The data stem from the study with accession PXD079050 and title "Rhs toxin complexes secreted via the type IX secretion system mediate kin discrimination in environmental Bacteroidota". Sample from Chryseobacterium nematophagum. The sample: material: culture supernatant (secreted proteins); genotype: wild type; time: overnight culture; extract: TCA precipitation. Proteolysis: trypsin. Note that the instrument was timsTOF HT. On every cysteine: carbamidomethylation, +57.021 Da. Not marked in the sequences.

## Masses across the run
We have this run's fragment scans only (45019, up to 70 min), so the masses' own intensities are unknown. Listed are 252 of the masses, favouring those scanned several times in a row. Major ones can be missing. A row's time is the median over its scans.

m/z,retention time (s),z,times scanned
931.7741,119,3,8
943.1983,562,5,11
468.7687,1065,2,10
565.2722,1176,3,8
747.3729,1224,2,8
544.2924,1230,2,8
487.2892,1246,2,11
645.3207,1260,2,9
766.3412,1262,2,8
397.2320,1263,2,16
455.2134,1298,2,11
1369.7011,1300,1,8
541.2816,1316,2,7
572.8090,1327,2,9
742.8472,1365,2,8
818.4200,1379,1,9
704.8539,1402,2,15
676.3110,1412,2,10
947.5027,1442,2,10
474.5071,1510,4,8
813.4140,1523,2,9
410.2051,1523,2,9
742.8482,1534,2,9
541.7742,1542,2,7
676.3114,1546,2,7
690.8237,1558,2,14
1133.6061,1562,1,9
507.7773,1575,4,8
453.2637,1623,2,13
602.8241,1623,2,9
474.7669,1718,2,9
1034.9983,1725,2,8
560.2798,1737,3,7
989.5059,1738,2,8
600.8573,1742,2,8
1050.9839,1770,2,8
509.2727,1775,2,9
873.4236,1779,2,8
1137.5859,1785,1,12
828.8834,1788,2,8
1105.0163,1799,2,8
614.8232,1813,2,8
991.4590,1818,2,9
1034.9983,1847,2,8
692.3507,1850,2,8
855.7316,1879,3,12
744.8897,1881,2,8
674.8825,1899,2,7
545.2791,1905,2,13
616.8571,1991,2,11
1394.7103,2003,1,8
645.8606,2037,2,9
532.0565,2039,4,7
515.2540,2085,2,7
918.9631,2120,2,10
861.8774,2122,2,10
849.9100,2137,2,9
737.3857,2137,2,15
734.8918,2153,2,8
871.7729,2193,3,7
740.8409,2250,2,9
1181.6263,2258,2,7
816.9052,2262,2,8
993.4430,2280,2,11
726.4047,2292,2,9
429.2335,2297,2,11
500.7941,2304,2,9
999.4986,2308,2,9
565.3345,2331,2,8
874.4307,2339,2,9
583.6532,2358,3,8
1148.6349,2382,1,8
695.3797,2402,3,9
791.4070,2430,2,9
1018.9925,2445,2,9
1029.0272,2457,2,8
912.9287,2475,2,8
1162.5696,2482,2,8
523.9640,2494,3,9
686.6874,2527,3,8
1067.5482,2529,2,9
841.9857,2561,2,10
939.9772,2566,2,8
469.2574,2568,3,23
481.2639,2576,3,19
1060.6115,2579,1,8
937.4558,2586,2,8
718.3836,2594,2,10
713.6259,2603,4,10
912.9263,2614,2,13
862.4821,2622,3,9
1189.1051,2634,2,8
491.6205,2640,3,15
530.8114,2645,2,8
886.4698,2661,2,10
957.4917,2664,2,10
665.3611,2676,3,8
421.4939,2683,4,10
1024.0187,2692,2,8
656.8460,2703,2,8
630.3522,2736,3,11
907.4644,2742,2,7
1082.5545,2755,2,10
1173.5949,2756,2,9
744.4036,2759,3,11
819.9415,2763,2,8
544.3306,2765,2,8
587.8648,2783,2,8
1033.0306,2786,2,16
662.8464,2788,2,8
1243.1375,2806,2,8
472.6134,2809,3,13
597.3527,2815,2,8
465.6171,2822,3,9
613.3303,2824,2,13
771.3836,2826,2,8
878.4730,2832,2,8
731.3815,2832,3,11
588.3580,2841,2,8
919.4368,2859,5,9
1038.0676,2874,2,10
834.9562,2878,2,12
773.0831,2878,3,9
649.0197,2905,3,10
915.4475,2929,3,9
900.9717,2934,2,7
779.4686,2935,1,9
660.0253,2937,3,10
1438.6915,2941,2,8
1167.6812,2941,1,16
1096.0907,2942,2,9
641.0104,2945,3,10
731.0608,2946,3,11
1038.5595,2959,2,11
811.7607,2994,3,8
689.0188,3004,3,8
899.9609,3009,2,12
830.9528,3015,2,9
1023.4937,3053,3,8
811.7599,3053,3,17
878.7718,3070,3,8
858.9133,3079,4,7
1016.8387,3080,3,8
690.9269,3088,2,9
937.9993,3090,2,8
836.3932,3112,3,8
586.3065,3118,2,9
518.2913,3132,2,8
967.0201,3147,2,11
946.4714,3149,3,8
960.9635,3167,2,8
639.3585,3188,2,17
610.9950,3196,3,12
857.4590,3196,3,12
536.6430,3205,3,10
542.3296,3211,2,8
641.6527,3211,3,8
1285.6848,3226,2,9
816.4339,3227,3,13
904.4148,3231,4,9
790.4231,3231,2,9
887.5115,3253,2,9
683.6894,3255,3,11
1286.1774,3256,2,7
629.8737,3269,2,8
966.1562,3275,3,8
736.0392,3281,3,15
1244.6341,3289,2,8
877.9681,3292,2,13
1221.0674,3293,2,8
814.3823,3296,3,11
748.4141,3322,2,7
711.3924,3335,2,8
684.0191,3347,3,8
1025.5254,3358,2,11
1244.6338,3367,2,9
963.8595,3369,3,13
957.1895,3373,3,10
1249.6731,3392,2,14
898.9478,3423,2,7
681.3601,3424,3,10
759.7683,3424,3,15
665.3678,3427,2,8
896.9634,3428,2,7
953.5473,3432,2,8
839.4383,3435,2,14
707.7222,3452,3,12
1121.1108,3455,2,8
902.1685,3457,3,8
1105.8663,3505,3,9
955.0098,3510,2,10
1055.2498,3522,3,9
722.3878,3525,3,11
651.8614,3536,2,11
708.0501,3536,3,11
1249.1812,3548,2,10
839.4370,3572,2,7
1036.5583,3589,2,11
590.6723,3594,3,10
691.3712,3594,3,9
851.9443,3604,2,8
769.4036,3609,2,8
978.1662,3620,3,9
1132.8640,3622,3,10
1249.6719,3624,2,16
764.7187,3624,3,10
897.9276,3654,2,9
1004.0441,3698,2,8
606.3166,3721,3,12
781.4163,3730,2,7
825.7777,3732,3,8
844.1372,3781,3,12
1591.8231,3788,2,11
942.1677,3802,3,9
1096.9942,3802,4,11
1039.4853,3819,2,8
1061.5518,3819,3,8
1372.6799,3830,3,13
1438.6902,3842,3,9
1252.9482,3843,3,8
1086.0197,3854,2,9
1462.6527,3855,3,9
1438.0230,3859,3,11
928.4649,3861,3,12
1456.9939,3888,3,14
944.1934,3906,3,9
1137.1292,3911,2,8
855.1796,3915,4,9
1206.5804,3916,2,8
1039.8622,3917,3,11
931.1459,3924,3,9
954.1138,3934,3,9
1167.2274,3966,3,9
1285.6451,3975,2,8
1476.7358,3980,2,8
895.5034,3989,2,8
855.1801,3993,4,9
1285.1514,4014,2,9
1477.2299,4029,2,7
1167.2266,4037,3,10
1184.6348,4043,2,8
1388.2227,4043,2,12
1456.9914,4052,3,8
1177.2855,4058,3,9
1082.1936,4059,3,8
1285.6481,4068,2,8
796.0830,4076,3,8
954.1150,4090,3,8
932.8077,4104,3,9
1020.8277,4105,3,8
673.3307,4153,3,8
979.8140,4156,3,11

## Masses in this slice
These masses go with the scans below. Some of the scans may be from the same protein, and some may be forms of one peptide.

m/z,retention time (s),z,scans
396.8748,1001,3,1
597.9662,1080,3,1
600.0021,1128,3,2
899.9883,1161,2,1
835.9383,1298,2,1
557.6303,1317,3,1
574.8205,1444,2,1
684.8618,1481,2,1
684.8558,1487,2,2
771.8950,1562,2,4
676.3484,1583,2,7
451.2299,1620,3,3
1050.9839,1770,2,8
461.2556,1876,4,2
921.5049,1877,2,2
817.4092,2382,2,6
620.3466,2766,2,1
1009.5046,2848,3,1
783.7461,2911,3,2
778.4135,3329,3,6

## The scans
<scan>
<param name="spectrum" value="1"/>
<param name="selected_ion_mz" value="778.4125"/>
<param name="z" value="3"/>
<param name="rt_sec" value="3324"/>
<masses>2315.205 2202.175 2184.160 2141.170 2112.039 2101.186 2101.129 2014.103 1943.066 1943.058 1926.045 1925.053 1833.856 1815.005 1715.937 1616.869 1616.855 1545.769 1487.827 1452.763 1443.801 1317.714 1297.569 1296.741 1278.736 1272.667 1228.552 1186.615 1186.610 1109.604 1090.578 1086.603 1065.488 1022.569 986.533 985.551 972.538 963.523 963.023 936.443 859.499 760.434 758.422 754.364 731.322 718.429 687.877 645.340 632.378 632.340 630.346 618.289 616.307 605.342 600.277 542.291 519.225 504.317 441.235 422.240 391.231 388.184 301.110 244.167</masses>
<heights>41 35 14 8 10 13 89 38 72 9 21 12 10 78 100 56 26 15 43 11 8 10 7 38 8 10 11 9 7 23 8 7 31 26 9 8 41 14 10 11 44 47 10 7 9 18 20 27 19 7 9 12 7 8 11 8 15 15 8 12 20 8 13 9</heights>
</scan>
Annotation:
605.34 → y5
718.43 → y6 +I
1090.58 → y9 +DEK
1317.71 → y11 +LN
687.88 → y12++ +G
1487.83 → y13 +L
1616.87 → y14 +E
1715.94 → y15 +V
1815.01 → y16 +V
1943.07 → y17 +Q
2014.10 → y18 +A
2101.13 → y19 +S
2202.18 → y20 +T
519.23 → b5
618.29 → b6 +V
1186.62 → y10-H2O
1925.05 → y17-H2O
1926.05 → y17-NH3
963.02 → y17-H2O++
963.52 → y17-NH3++
2184.16 → y20-H2O
600.28 → b6-H2O
388.18 → internal-TSAQ
Peptide: MTSAQVVELGLNDEKIMSLVR, probability 0.99
Source protein: Lipoprotein (D1632_13195, A0A3M7L8L6)

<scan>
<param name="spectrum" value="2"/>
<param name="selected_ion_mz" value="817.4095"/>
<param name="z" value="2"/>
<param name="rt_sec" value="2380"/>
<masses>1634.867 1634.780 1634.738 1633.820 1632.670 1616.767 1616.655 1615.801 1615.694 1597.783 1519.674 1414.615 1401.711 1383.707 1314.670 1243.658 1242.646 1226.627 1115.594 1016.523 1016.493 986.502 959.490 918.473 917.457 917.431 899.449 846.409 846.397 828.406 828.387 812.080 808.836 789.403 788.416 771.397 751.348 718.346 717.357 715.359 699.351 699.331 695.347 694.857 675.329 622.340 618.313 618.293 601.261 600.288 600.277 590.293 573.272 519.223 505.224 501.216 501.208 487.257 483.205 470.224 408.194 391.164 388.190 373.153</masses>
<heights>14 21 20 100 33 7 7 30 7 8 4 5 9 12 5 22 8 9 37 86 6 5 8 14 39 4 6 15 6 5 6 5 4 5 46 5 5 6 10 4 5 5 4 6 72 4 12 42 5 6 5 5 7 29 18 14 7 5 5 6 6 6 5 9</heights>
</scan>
Against scan 1, the neutral mass is about 699.41 Da lighter. Shared peaks include that scan's b5 and b6. Moved by the same mass: that scan's y11 to 618.31 (y5 here), y13 to 788.42 (y7 here), y14 to 917.46 (y8 here), y16 to 1115.59 (y10 here), y18 to 1314.67 (y12 here).
Annotation:
505.22 → y4
618.31 → y5 +L
675.33 → y6 +G
788.42 → y7 +L
917.46 → y8 +E
1115.59 → y10 +VV
622.34 → y11++ +Q
1314.67 → y12 +A
1401.71 → y13 +S
391.16 → b4
519.22 → b5 +Q
618.29 → b6 +V
717.36 → b7 +V
846.40 → b8 +E
959.49 → b9 +L
1016.52 → b10 +G
1243.66 → b12 +LN
600.29 → y5-H2O
771.40 → y7-NH3
899.45 → y8-H2O
1383.71 → y13-H2O
373.15 → b4-H2O
501.22 → b5-H2O
600.28 → b6-H2O
601.26 → b6-NH3
699.35 → b7-H2O
828.39 → b8-H2O
1226.63 → b12-NH3
590.29 → a6
1633.82 → precursor
Peptide: MTSAQVVELGLNDEK, probability 0.99
Source protein: Lipoprotein (D1632_13195, A0A3M7L8L6)

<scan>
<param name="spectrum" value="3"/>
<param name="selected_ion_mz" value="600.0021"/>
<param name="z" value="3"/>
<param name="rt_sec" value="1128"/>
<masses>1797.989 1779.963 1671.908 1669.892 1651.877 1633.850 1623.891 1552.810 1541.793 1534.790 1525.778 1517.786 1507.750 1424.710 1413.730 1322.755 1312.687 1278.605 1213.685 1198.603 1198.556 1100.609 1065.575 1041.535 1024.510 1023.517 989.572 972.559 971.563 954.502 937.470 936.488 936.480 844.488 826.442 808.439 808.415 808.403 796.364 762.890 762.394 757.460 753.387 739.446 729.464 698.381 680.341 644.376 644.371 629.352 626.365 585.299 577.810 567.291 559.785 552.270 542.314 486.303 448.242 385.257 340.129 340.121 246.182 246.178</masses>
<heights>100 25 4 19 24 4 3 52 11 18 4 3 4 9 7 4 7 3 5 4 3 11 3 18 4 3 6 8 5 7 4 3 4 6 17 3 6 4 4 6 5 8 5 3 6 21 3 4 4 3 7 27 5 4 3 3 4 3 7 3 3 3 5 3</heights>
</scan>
Annotation:
246.18 → y2 +VK
448.24 → y4 +SD
585.30 → y5 +H
698.38 → y6 +L
826.44 → y7 +Q
954.50 → y8 +Q
1041.54 → y9 +S
577.81 → y10++ +I
1312.69 → y12 +GT
1413.73 → y13 +T
1541.79 → y14 +Q
1669.89 → y15 +K
385.26 → b3 +KKQ
486.30 → b4 +T
644.37 → b6 +GT
757.46 → b7 +I
844.49 → b8 +S
972.56 → b9 +Q
1100.61 → b10 +Q
1213.69 → b11 +L
1552.81 → b14 +HSD
1651.88 → b15 +V
567.29 → y5-H2O
808.44 → y7-H2O
936.49 → y8-H2O
937.47 → y8-NH3
1023.52 → y9-H2O
1024.51 → y9-NH3
762.39 → y14-H2O++
762.89 → y14-NH3++
626.37 → b6-H2O
739.45 → b7-H2O
1534.79 → b14-H2O
1633.85 → b15-H2O
729.46 → a7
1623.89 → a15
1797.99 → precursor
Peptide: KKQTGTISQQLHSDVK, probability 0.99
Source protein: Lipoprotein (D1632_13195, A0A3M7L8L6)

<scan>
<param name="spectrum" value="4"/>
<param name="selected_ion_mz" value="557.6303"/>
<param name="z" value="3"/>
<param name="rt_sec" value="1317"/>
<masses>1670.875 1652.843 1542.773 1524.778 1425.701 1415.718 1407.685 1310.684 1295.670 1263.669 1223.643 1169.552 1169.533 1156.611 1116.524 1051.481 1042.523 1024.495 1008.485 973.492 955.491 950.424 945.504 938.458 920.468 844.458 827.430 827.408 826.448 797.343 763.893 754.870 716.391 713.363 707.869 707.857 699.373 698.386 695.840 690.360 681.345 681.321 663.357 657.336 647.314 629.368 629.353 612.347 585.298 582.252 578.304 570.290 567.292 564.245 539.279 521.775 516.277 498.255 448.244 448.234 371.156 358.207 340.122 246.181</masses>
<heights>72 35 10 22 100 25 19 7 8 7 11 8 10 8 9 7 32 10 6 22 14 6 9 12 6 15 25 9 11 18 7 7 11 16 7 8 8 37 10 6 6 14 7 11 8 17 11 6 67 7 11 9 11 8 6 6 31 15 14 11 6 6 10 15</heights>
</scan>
Relative to scan 3, the neutral mass is about 127.12 Da lighter. The peaks in common include that scan's y2, y4, y5 and y6. Shifted by that mass: that scan's b10 to 973.49 (b9 here), b14 to 1425.70 (b13 here), b15 to 1524.78 (b14 here), y15 to 1542.77 (y14 here).
Annotation:
246.18 → y2 +VK
448.24 → y4 +SD
585.30 → y5 +H
698.39 → y6 +L
827.43 → y7 +Q[Deamidated]
955.49 → y8 +Q
1042.52 → y9 +S
578.30 → y10++ +I
657.34 → y12++ +GT
707.86 → y13++ +T
1542.77 → y14 +Q
358.21 → b3 +KQT
516.28 → b5 +GT
629.37 → b6 +I
716.39 → b7 +S
844.46 → b8 +Q
973.49 → b9 +Q[Deamidated]
1223.64 → b11 +LH
1310.68 → b12 +S
1425.70 → b13 +D
713.36 → b13++
1524.78 → b14 +V
567.29 → y5-H2O
681.35 → y6-NH3
938.46 → y8-NH3
1024.50 → y9-H2O
1295.67 → y12-H2O
612.35 → b6-NH3
699.37 → b7-NH3
826.45 → b8-H2O
647.31 → b12-NH3++
1407.69 → b13-H2O
945.50 → a9
1670.88 → precursor
Peptide: KQTGTISQQ[Deamidated]LHSDVK, probability 0.98
Source protein: Lipoprotein (D1632_13195, A0A3M7L8L6)

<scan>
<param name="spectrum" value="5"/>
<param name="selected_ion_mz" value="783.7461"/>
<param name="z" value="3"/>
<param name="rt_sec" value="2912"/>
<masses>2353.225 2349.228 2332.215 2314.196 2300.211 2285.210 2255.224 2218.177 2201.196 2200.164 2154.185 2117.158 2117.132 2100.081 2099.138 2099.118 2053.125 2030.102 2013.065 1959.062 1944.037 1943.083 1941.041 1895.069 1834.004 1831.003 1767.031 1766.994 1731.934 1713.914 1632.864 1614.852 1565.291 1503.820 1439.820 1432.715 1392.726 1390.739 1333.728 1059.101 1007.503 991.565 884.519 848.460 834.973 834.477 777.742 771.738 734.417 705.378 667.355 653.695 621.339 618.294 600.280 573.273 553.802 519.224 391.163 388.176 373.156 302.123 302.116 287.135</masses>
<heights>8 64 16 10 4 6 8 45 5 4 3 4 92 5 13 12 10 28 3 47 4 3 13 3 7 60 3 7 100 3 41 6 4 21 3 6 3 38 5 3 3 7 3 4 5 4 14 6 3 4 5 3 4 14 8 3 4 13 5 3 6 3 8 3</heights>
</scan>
Against scan 1, this peptide measures about 16.00 Da heavier. The peaks in common include that scan's b5 and b6. Moved by the same mass: scan 1's y5 to 621.34, y11 to 1333.73, y13 to 1503.82, y14 to 1632.86, y15 to 1731.93.
Annotation:
621.34 → y5
991.57 → y8 +EKI
553.80 → y9++ +D
1333.73 → y11 +LN
1390.74 → y12 +G
1503.82 → y13 +L
1632.86 → y14 +E
1731.93 → y15 +V
1831.00 → y16 +V
1959.06 → y17 +Q
2030.10 → y18 +A
2117.13 → y19 +S
2218.18 → y20 +T
391.16 → b4
519.22 → b5 +Q
618.29 → b6 +V
1439.82 → y13-CH4SO
1614.85 → y14-H2O
1713.91 → y15-H2O
1766.99 → y16-CH4SO
1895.07 → y17-CH4SO
1941.04 → y17-H2O
2013.07 → y18-NH3
2053.13 → y19-CH4SO
2099.12 → y19-H2O
2154.19 → y20-CH4SO
2200.16 → y20-H2O
302.12 → b3-H2O
373.16 → b4-H2O
600.28 → b6-H2O
777.74 → precursor-H2O+++
2349.23 → precursor
287.14 → internal-SAQ
Peptide: MTSAQVVELGLNDEKIM[Oxidation]SLVR, probability 0.99
Source protein: Lipoprotein (D1632_13195, A0A3M7L8L6)

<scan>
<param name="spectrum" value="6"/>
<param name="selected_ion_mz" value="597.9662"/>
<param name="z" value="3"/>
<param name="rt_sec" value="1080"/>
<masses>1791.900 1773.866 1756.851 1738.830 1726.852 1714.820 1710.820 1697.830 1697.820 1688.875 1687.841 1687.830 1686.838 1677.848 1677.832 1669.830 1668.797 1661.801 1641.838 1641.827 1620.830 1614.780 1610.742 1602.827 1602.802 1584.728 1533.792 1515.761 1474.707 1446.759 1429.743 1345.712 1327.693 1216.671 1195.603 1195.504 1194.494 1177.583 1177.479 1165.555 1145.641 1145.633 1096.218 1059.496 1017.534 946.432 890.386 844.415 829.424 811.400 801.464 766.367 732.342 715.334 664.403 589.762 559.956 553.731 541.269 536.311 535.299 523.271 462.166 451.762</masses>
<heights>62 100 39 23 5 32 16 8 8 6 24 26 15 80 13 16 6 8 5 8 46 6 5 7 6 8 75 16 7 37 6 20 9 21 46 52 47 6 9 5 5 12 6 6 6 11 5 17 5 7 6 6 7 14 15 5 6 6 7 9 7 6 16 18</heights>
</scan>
Annotation:
536.31 → y4
664.40 → y5 +K
801.46 → y6 +H
451.76 → y7++ +T
1017.53 → y8 +D
1145.63 → y9 +K
1216.67 → y10 +A
1345.71 → y11 +E
1446.76 → y12 +T
1533.79 → y13 +S
1620.83 → y14 +S
1677.85 → y15 +G
559.96 → y15+++
890.39 → b9
1327.69 → y11-H2O
1429.74 → y12-NH3
1602.80 → y14-H2O
1791.90 → precursor
Peptide: NGSSTEAKDTHKFIEK, probability 0.99
Source protein: Lipoprotein (D1632_13195, A0A3M7L8L6)

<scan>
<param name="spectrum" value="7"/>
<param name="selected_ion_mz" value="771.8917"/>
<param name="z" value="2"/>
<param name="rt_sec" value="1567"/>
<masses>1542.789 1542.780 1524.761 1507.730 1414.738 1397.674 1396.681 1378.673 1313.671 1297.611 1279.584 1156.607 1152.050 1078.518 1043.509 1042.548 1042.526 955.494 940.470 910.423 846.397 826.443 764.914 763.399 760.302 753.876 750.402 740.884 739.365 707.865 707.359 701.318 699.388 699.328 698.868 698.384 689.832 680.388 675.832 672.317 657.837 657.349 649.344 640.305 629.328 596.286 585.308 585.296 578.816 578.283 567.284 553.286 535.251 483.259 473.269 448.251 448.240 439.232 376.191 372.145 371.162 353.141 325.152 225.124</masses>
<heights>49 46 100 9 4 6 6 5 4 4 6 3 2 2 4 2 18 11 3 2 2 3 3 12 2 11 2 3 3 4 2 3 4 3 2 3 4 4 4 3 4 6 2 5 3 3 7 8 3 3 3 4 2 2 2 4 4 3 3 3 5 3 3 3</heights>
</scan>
Relative to scan 4, the neutral mass is about 128.10 Da lighter. The peaks in common include scan 4's y4, y5, y6, y8, y9, y12++ and y13++. Moved by the same mass: scan 4's b13 to 1297.61 (b12 here), b14 to 1396.68 (b13 here).
Annotation:
448.24 → y4
585.30 → y5 +H
698.38 → y6 +L
826.44 → y7 +Q
955.49 → y8 +Q[Deamidated]
1042.53 → y9 +S
1313.67 → y12 +GTI
657.35 → y12++
1414.74 → y13 +T
707.87 → y13++
1297.61 → b12
1396.68 → b13 +V
567.28 → y5-H2O
680.39 → y6-H2O
1397.67 → y13-NH3
698.87 → y13-H2O++
371.16 → b4-NH3
483.26 → b5-H2O
699.33 → b7-H2O
940.47 → b9-H2O
1078.52 → b10-NH3
1279.58 → b12-H2O
640.31 → b12-H2O++
1378.67 → b13-H2O
689.83 → b13-H2O++
1542.78 → precursor
Peptide: QTGTISQ[Deamidated]QLHSDVK, probability 0.95
Source protein: Lipoprotein (D1632_13195, A0A3M7L8L6)

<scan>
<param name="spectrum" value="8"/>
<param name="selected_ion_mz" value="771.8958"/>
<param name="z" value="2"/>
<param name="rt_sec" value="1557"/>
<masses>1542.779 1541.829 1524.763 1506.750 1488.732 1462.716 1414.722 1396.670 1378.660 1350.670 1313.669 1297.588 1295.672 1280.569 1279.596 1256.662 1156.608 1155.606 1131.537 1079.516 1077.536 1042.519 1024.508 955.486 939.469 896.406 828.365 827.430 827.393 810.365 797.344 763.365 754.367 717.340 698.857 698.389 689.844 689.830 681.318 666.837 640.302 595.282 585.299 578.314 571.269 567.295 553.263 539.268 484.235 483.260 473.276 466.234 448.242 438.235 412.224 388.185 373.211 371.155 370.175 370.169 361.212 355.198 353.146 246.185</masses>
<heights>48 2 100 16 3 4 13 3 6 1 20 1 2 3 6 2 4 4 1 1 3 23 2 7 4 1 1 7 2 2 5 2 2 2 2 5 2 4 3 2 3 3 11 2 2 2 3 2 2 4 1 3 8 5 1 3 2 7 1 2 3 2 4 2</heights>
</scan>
The same precursor as scan 7 and at about the same time. A modification may sit on another residue here, which would move the fragments between the two sites. Shared peaks include that scan's b13, y4, y5, y6, y8, y9, y12 and y13.
Annotation:
246.19 → y2 +VK
361.21 → y3 +D
448.24 → y4 +S
585.30 → y5 +H
698.39 → y6 +L
827.43 → y7 +Q[Deamidated]
955.49 → y8 +Q
1042.52 → y9 +S
1155.61 → y10 +I
578.31 → y10++
1256.66 → y11 +T
1313.67 → y12 +G
1414.72 → y13 +T
388.19 → b4
1297.59 → b12
1396.67 → b13 +V
567.30 → y5-H2O
1024.51 → y9-H2O
1295.67 → y12-H2O
698.86 → y13-H2O++
370.17 → b4-H2O
371.16 → b4-NH3
483.26 → b5-H2O
484.24 → b5-NH3
571.27 → b6-NH3
827.39 → b8-H2O
828.37 → b8-NH3
1077.54 → b10-H2O
539.27 → b10-H2O++
1279.60 → b12-H2O
1280.57 → b12-NH3
640.30 → b12-H2O++
1378.66 → b13-H2O
689.83 → b13-H2O++
763.37 → precursor-NH3++
1542.78 → precursor
373.21 → internal-TGTI
1156.61 → y10 iso1
Peptide: QTGTISQQ[Deamidated]LHSDVK, probability 0.90; QTGTISQ[Deamidated]QLHSDVK, probability 0.10
Positional isomers that this scan does not fully resolve.
Source protein: Lipoprotein (D1632_13195, A0A3M7L8L6)

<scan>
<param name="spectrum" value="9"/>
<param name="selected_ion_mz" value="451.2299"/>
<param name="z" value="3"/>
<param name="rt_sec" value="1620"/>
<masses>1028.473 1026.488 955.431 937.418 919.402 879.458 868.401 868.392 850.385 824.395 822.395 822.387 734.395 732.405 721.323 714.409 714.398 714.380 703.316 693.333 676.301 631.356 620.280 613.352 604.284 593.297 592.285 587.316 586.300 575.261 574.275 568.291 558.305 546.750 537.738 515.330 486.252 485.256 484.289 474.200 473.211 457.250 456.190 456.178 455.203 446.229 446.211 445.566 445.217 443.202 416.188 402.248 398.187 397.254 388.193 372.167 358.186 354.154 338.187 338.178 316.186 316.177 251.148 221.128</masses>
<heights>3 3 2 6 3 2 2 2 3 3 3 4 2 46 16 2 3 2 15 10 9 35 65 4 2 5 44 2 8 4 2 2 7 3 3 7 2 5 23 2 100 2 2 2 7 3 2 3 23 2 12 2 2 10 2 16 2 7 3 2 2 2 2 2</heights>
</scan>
Annotation:
397.25 → y3 +HIK
484.29 → y4 +S
631.36 → y5 +F
316.19 → y5++
732.41 → y6 +T
879.46 → y7 +F
416.19 → b4
473.21 → b5 +G
620.28 → b6 +F
721.32 → b7 +T
868.39 → b8 +F
955.43 → b9 +S
546.75 → b10++ +H
613.35 → y5-H2O
714.40 → y6-H2O
358.19 → y6-NH3++
455.20 → b5-H2O
456.18 → b5-NH3
703.32 → b7-H2O
850.39 → b8-H2O
937.42 → b9-H2O
537.74 → b10-H2O++
388.19 → a4
445.22 → a5
592.29 → a6
693.33 → a7
251.15 → internal-HI
354.15 → internal-FSH-H2O
372.17 → internal-FSH
Peptide: RDSGGFTFSHIK, probability 0.99
Source protein: Lipoprotein (D1632_13195, A0A3M7L8L6)

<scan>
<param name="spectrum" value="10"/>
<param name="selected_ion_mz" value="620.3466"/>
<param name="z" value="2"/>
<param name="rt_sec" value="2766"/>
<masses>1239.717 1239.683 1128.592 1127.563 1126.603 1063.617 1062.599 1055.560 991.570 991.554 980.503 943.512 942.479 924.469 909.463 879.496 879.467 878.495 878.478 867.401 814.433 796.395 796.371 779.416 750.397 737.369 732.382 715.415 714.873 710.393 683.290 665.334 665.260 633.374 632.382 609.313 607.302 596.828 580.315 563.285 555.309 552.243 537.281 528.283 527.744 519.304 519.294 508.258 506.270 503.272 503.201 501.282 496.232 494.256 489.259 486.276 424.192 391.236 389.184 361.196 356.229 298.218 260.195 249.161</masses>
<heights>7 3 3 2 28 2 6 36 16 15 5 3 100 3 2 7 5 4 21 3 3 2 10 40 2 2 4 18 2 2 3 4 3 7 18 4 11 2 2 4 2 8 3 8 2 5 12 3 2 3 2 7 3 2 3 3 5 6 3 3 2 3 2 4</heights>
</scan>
Annotation:
260.20 → y2 +IK
391.24 → y3 +M
519.29 → y4 +Q
632.38 → y5 +I
779.42 → y6 +M[Oxidation]
942.48 → y7 +Y
1055.56 → y8 +I
528.28 → y8++
1126.60 → y9 +A
298.22 → b3 +IAI
980.50 → b8
501.28 → y4-H2O
715.42 → y6-CH4SO
878.48 → y7-CH4SO
991.57 → y8-CH4SO
1062.60 → y9-CH4SO
1239.68 → precursor
389.18 → internal-M[Oxidation]IQ
424.19 → internal-IYM[Oxidation]
486.28 → internal-IQMI
Peptide: IAIYM[Oxidation]IQMIK, probability 0.99
Source protein: Lipoprotein (D1632_13195, A0A3M7L8L6)

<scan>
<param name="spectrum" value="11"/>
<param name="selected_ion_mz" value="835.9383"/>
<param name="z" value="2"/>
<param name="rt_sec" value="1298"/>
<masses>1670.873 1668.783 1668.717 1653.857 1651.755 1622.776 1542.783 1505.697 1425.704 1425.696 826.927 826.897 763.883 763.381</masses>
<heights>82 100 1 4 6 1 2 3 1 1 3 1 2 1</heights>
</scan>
Annotation:
1542.78 → y14
1425.70 → b13
763.38 → y14-NH3++
826.93 → precursor-H2O++
1670.87 → precursor
763.88 → y14-NH3++ iso1
Peptide: KQ[Deamidated]TGTISQQLHSDVK, probability 0.25; KQTGTISQ[Deamidated]QLHSDVK, probability 0.10; KQTGTISQQ[Deamidated]LHSDVK, probability 0.10
Positional isomers that this scan does not fully resolve.
Source protein: Lipoprotein (D1632_13195, A0A3M7L8L6), if the peptide is right

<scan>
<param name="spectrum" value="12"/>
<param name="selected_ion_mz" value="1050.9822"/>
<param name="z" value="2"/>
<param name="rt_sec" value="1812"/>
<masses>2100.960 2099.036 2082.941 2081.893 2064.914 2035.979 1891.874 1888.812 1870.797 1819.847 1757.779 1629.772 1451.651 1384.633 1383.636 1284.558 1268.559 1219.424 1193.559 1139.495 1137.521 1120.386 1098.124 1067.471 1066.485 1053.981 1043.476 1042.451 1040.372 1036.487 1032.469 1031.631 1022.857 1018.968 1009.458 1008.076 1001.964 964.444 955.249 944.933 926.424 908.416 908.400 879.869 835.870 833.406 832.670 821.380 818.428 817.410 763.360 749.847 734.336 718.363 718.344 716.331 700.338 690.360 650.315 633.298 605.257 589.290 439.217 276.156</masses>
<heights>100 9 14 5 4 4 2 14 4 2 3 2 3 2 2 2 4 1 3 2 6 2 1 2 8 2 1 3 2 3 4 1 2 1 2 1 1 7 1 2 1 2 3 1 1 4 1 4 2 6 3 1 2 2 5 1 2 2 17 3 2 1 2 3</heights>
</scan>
Annotation:
276.16 → y2 +EK
439.22 → y3 +Y
650.32 → y5 +PN
821.38 → y7 +GN
908.42 → y8 +S
1009.46 → y9 +T
1066.49 → y10 +G
1137.52 → y11 +A
1284.56 → y12 +M[Oxidation]
1383.64 → y13 +V
835.87 → y16++ +GTE
1757.78 → y17 +S
1888.81 → y18 +M
718.34 → b7
817.41 → b8 +V
964.44 → b9 +M[Oxidation]
1193.56 → b12 +AGT
1451.65 → b15 +SGN
633.30 → y5-NH3
1870.80 → y18-H2O
700.34 → b7-H2O
2100.96 → precursor
1384.63 → y13 iso1
Peptide: VIMSGTEVM[Oxidation]AGTSGNPNYEK, probability 0.99
Source protein: Lipoprotein (D1632_13195, A0A3M7L8L6)

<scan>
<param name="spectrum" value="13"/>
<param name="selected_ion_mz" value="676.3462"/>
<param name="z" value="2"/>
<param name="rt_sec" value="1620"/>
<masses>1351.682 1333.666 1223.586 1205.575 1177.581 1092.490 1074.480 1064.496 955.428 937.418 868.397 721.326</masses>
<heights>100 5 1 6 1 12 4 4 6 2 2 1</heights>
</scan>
Same neutral mass as scan 9, in a different charge state and at about the same time. Recurring here: that scan's b7, b8 and b9.
Annotation:
721.33 → b7
868.40 → b8 +F
955.43 → b9 +S
1092.49 → b10 +H
1205.58 → b11 +I
937.42 → b9-H2O
1074.48 → b10-H2O
1064.50 → a10
1177.58 → a11
1351.68 → precursor
Peptide: RDSGGFTFSHIK, probability 0.90
Source protein: Lipoprotein (D1632_13195, A0A3M7L8L6)

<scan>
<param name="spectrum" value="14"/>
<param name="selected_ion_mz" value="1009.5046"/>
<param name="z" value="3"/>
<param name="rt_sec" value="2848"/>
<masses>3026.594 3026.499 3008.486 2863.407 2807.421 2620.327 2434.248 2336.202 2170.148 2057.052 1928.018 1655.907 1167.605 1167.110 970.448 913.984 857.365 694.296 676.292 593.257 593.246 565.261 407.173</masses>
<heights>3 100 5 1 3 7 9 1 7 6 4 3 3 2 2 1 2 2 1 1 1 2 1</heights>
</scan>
Annotation:
1655.91 → y15
913.98 → y17++ +GN
1928.02 → y18 +T
2057.05 → y19 +E
2170.15 → y20 +I
1167.11 → y21++ +Y
2434.25 → y22 +T
2620.33 → y23 +W
2863.41 → y25 +GW
407.17 → b3 +YGW
593.25 → b4 +W
694.30 → b5 +T
857.37 → b6 +Y
970.45 → b7 +I
676.29 → b5-H2O
3026.50 → precursor
1167.61 → y21++ iso1
Peptide: YGWWTYIETGNPTIRPVASSEKDEVK, probability 0.90
Source protein: Lipoprotein (D1632_13195, A0A3M7L8L6)

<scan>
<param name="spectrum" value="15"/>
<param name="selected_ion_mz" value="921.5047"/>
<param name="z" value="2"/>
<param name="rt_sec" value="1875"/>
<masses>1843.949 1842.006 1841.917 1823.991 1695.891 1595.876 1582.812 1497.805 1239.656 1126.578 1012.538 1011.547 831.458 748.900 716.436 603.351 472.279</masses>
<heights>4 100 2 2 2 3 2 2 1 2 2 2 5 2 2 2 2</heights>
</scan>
Annotation:
472.28 → y4
1011.55 → y9
1126.58 → y10 +D
1239.66 → y11 +L
748.90 → y13++ +KE
1595.88 → y14 +V
603.35 → b5
716.44 → b6 +L
831.46 → b7 +D
1582.81 → b14
1695.89 → b15 +I
1842.01 → precursor
Peptide: VFVKELDPNEKAPDIK, probability 0.99
Source protein: Lipoprotein (D1632_13195, A0A3M7L8L6)

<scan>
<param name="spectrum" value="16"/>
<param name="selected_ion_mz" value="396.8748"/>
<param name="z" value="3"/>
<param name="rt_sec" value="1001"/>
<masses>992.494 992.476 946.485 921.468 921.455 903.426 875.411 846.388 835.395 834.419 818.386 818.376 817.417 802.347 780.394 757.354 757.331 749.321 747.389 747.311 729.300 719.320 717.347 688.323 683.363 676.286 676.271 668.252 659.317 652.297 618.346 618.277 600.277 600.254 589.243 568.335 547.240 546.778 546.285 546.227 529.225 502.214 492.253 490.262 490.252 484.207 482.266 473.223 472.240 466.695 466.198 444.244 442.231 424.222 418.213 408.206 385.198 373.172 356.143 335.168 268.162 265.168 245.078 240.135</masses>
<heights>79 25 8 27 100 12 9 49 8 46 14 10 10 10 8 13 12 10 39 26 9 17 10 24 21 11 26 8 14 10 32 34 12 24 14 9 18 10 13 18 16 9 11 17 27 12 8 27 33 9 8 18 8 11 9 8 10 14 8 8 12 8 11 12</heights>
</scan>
Annotation:
490.25 → y4
618.35 → y5 +K
747.39 → y6 +E
834.42 → y7 +S
921.46 → y8 +S
992.49 → y9 +A
546.29 → y10++ +V
268.16 → b3 +PVA
442.23 → b5 +SS
472.24 → y4-H2O
473.22 → y4-NH3
424.22 → b5-H2O
373.17 → internal-EKD
502.21 → internal-EKDE
Peptide: PVASSEKDEVK, probability 0.99
Source protein: Lipoprotein (D1632_13195, A0A3M7L8L6)

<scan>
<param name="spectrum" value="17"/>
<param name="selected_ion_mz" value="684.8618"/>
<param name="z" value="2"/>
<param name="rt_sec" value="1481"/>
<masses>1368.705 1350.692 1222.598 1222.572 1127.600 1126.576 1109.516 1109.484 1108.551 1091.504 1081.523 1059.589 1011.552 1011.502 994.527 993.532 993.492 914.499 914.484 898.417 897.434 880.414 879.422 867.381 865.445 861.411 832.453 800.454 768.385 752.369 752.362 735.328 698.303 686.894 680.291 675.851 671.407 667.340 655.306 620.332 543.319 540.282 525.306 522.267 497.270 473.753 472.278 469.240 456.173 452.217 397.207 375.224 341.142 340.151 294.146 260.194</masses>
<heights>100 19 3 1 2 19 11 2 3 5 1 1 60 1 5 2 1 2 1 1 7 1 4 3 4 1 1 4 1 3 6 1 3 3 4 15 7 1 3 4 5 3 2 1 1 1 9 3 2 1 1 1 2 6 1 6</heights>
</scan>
Relative to scan 15, this peptide measures about 473.29 Da lighter. The peaks in common include scan 15's y4, y9 and y10. Shifted by that mass: that scan's b14 to 1109.52 (b10 here), b15 to 1222.60 (b11 here).
Annotation:
260.19 → y2 +IK
375.22 → y3 +D
472.28 → y4 +P
543.32 → y5 +A
671.41 → y6 +K
800.45 → y7 +E
914.50 → y8 +N
1011.55 → y9 +P
1126.58 → y10 +D
620.33 → y11++ +L
698.30 → b6
897.43 → b8 +KA
1109.52 → b10 +PD
1222.60 → b11 +I
525.31 → y5-H2O
993.53 → y9-H2O
994.53 → y9-NH3
497.27 → y9-H2O++
340.15 → b3-H2O
680.29 → b6-H2O
879.42 → b8-H2O
880.41 → b8-NH3
1091.50 → b10-H2O
1081.52 → a10
675.85 → precursor-H2O++
1368.71 → precursor
397.21 → internal-APDI
456.17 → internal-DPNE
469.24 → internal-PNEK
540.28 → internal-PNEKA
Peptide: ELDPNEKAPDIK, probability 0.99
Source protein: Lipoprotein (D1632_13195, A0A3M7L8L6)

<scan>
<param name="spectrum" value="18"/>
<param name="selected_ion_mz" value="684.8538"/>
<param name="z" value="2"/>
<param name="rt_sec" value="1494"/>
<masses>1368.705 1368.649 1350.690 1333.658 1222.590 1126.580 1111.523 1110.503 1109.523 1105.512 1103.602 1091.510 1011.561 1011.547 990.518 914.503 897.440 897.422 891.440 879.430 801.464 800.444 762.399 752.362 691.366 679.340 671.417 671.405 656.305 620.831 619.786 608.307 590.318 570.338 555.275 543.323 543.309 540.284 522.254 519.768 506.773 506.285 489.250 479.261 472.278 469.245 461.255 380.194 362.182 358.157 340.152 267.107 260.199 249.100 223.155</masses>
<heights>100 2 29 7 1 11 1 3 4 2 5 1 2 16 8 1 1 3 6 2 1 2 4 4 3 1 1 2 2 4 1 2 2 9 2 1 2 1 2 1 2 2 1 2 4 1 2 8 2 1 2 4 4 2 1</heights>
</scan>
Same precursor as scan 17 and at about the same time. Recurring here: that scan's y2, y4, y5, y6, y7, y8, y9 and y10.
Annotation:
260.20 → y2 +IK
472.28 → y4 +PD
543.31 → y5 +A
671.41 → y6 +K
800.44 → y7 +E
914.50 → y8 +N
1011.55 → y9 +P
506.29 → y9++
1126.58 → y10 +D
358.16 → b3 +ELD
897.44 → b8
1109.52 → b10 +PD
1222.59 → b11 +I
555.28 → y10-NH3++
340.15 → b3-H2O
879.43 → b8-H2O
1091.51 → b10-H2O
1368.71 → precursor
469.25 → internal-PNEK
Peptide: ELDPNEKAPDIK, probability 0.99
Source protein: Lipoprotein (D1632_13195, A0A3M7L8L6)
Probable second peptide in the scan: EHLVEATNTEVK/2 at m/z 685.35, with b2 267.11, b3 380.19, b4 479.26, y5 590.32, b5 608.31, b6 679.34, y6 691.37, y7 762.40, y8 891.44, y9 990.52, y10 1103.60

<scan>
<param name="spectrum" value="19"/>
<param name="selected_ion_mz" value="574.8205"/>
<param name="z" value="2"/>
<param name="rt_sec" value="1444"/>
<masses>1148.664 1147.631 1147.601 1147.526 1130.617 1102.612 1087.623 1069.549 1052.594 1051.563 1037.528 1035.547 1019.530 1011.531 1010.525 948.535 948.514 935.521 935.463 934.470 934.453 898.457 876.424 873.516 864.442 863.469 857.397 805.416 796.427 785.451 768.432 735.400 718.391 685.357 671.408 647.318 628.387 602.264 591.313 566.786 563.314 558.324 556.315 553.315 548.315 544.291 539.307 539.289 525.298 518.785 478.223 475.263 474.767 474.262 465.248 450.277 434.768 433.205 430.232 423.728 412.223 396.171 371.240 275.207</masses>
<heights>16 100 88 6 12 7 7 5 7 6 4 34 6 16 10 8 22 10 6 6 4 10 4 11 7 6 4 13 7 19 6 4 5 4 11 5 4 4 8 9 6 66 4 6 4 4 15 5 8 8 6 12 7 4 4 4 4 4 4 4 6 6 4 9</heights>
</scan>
Annotation:
275.21 → y2 +KK
558.32 → y5 +PAN[Deamidated]
671.41 → y6 +I
785.45 → y7 +N
948.51 → y8 +Y
1035.55 → y9 +S
591.31 → b5
857.40 → b8-NH3
563.31 → a5
Peptide: ISYNIPAN[Deamidated]KK, probability 0.90
Source protein: Lipoprotein (D1632_13195, A0A3M7L8L6)

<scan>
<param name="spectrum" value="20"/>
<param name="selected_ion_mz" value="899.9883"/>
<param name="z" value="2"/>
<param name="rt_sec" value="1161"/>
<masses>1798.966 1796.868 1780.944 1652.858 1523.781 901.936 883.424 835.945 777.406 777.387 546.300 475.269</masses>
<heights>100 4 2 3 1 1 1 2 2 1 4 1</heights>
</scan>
Annotation:
835.95 → y15++
777.41 → b14++
1652.86 → b15 +V
1798.97 → precursor
Peptide: KKQTGTISQ[Deamidated]QLHSDVK, probability 0.15; KKQ[Deamidated]TGTISQQLHSDVK, probability 0.15; KKQTGTISQQ[Deamidated]LHSDVK, probability 0.15
Positional isomers that this scan does not fully resolve.
Source protein: Lipoprotein (D1632_13195, A0A3M7L8L6), if the peptide is right

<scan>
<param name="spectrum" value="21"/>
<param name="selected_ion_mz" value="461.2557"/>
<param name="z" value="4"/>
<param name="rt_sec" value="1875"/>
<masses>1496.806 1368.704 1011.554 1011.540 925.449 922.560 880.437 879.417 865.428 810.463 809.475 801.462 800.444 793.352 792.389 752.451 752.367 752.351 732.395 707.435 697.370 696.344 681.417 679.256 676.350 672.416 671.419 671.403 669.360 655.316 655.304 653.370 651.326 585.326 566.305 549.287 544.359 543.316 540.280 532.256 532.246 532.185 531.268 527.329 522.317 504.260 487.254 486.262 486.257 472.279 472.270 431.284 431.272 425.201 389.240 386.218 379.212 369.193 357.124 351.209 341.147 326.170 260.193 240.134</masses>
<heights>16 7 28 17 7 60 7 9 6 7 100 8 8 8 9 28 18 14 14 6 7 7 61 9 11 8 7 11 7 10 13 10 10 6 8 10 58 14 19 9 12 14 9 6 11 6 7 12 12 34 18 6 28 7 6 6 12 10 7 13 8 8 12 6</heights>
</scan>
Against scan 17, this peptide measures about 473.28 Da heavier. Shared peaks include scan 17's y2, y4, y5, y6, y7 and y9.
Annotation:
260.19 → y2 +IK
472.28 → y4 +PD
543.32 → y5 +A
671.40 → y6 +K
800.44 → y7 +E
1011.54 → y9 +PN
1368.70 → y12 +ELD
1496.81 → y13 +K
676.35 → y12-NH3++
Peptide: VFVKELDPNEKAPDIK, probability 0.90
Source protein: Lipoprotein (D1632_13195, A0A3M7L8L6)

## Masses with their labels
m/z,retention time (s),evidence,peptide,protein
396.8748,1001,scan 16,PVASSEKDEVK,Lipoprotein (A0A3M7L8L6)
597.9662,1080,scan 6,NGSSTEAKDTHKFIEK,Lipoprotein (A0A3M7L8L6)
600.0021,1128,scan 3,KKQTGTISQQLHSDVK,Lipoprotein (A0A3M7L8L6)
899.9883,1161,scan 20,KKQTGTISQ[Deamidated]QLHSDVK (only a guess),"Lipoprotein (A0A3M7L8L6), if the peptide is right"
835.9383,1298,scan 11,KQ[Deamidated]TGTISQQLHSDVK (only a guess),"Lipoprotein (A0A3M7L8L6), if the peptide is right"
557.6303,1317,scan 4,KQTGTISQQ[Deamidated]LHSDVK,Lipoprotein (A0A3M7L8L6)
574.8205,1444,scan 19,ISYNIPAN[Deamidated]KK,Lipoprotein (A0A3M7L8L6)
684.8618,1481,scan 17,ELDPNEKAPDIK,Lipoprotein (A0A3M7L8L6)
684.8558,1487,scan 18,ELDPNEKAPDIK,Lipoprotein (A0A3M7L8L6)
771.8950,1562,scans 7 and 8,QTGTISQ[Deamidated]QLHSDVK,Lipoprotein (A0A3M7L8L6)
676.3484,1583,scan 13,RDSGGFTFSHIK,Lipoprotein (A0A3M7L8L6)
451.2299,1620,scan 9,RDSGGFTFSHIK,Lipoprotein (A0A3M7L8L6)
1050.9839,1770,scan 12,VIMSGTEVM[Oxidation]AGTSGNPNYEK,Lipoprotein (A0A3M7L8L6)
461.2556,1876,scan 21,VFVKELDPNEKAPDIK,Lipoprotein (A0A3M7L8L6)
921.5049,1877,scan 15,VFVKELDPNEKAPDIK,Lipoprotein (A0A3M7L8L6)
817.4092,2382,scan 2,MTSAQVVELGLNDEK,Lipoprotein (A0A3M7L8L6)
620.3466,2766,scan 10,IAIYM[Oxidation]IQMIK,Lipoprotein (A0A3M7L8L6)
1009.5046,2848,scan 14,YGWWTYIETGNPTIRPVASSEKDEVK,Lipoprotein (A0A3M7L8L6)
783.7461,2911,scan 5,MTSAQVVELGLNDEKIM[Oxidation]SLVR,Lipoprotein (A0A3M7L8L6)
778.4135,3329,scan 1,MTSAQVVELGLNDEKIMSLVR,Lipoprotein (A0A3M7L8L6)

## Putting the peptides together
- Scans 1, 2, 3, 4, 5, 6, 7, 8, 9, 10, 12, 13, 14, 15, 16, 17, 18, 19 and 21: 14 peptides of Lipoprotein (D1632_13195, A0A3M7L8L6). These scans cover residues 73-84, 87-107, 139-184, 227-262 and 306-337 of its 344 residues. Scans 11 and 20 may belong here too.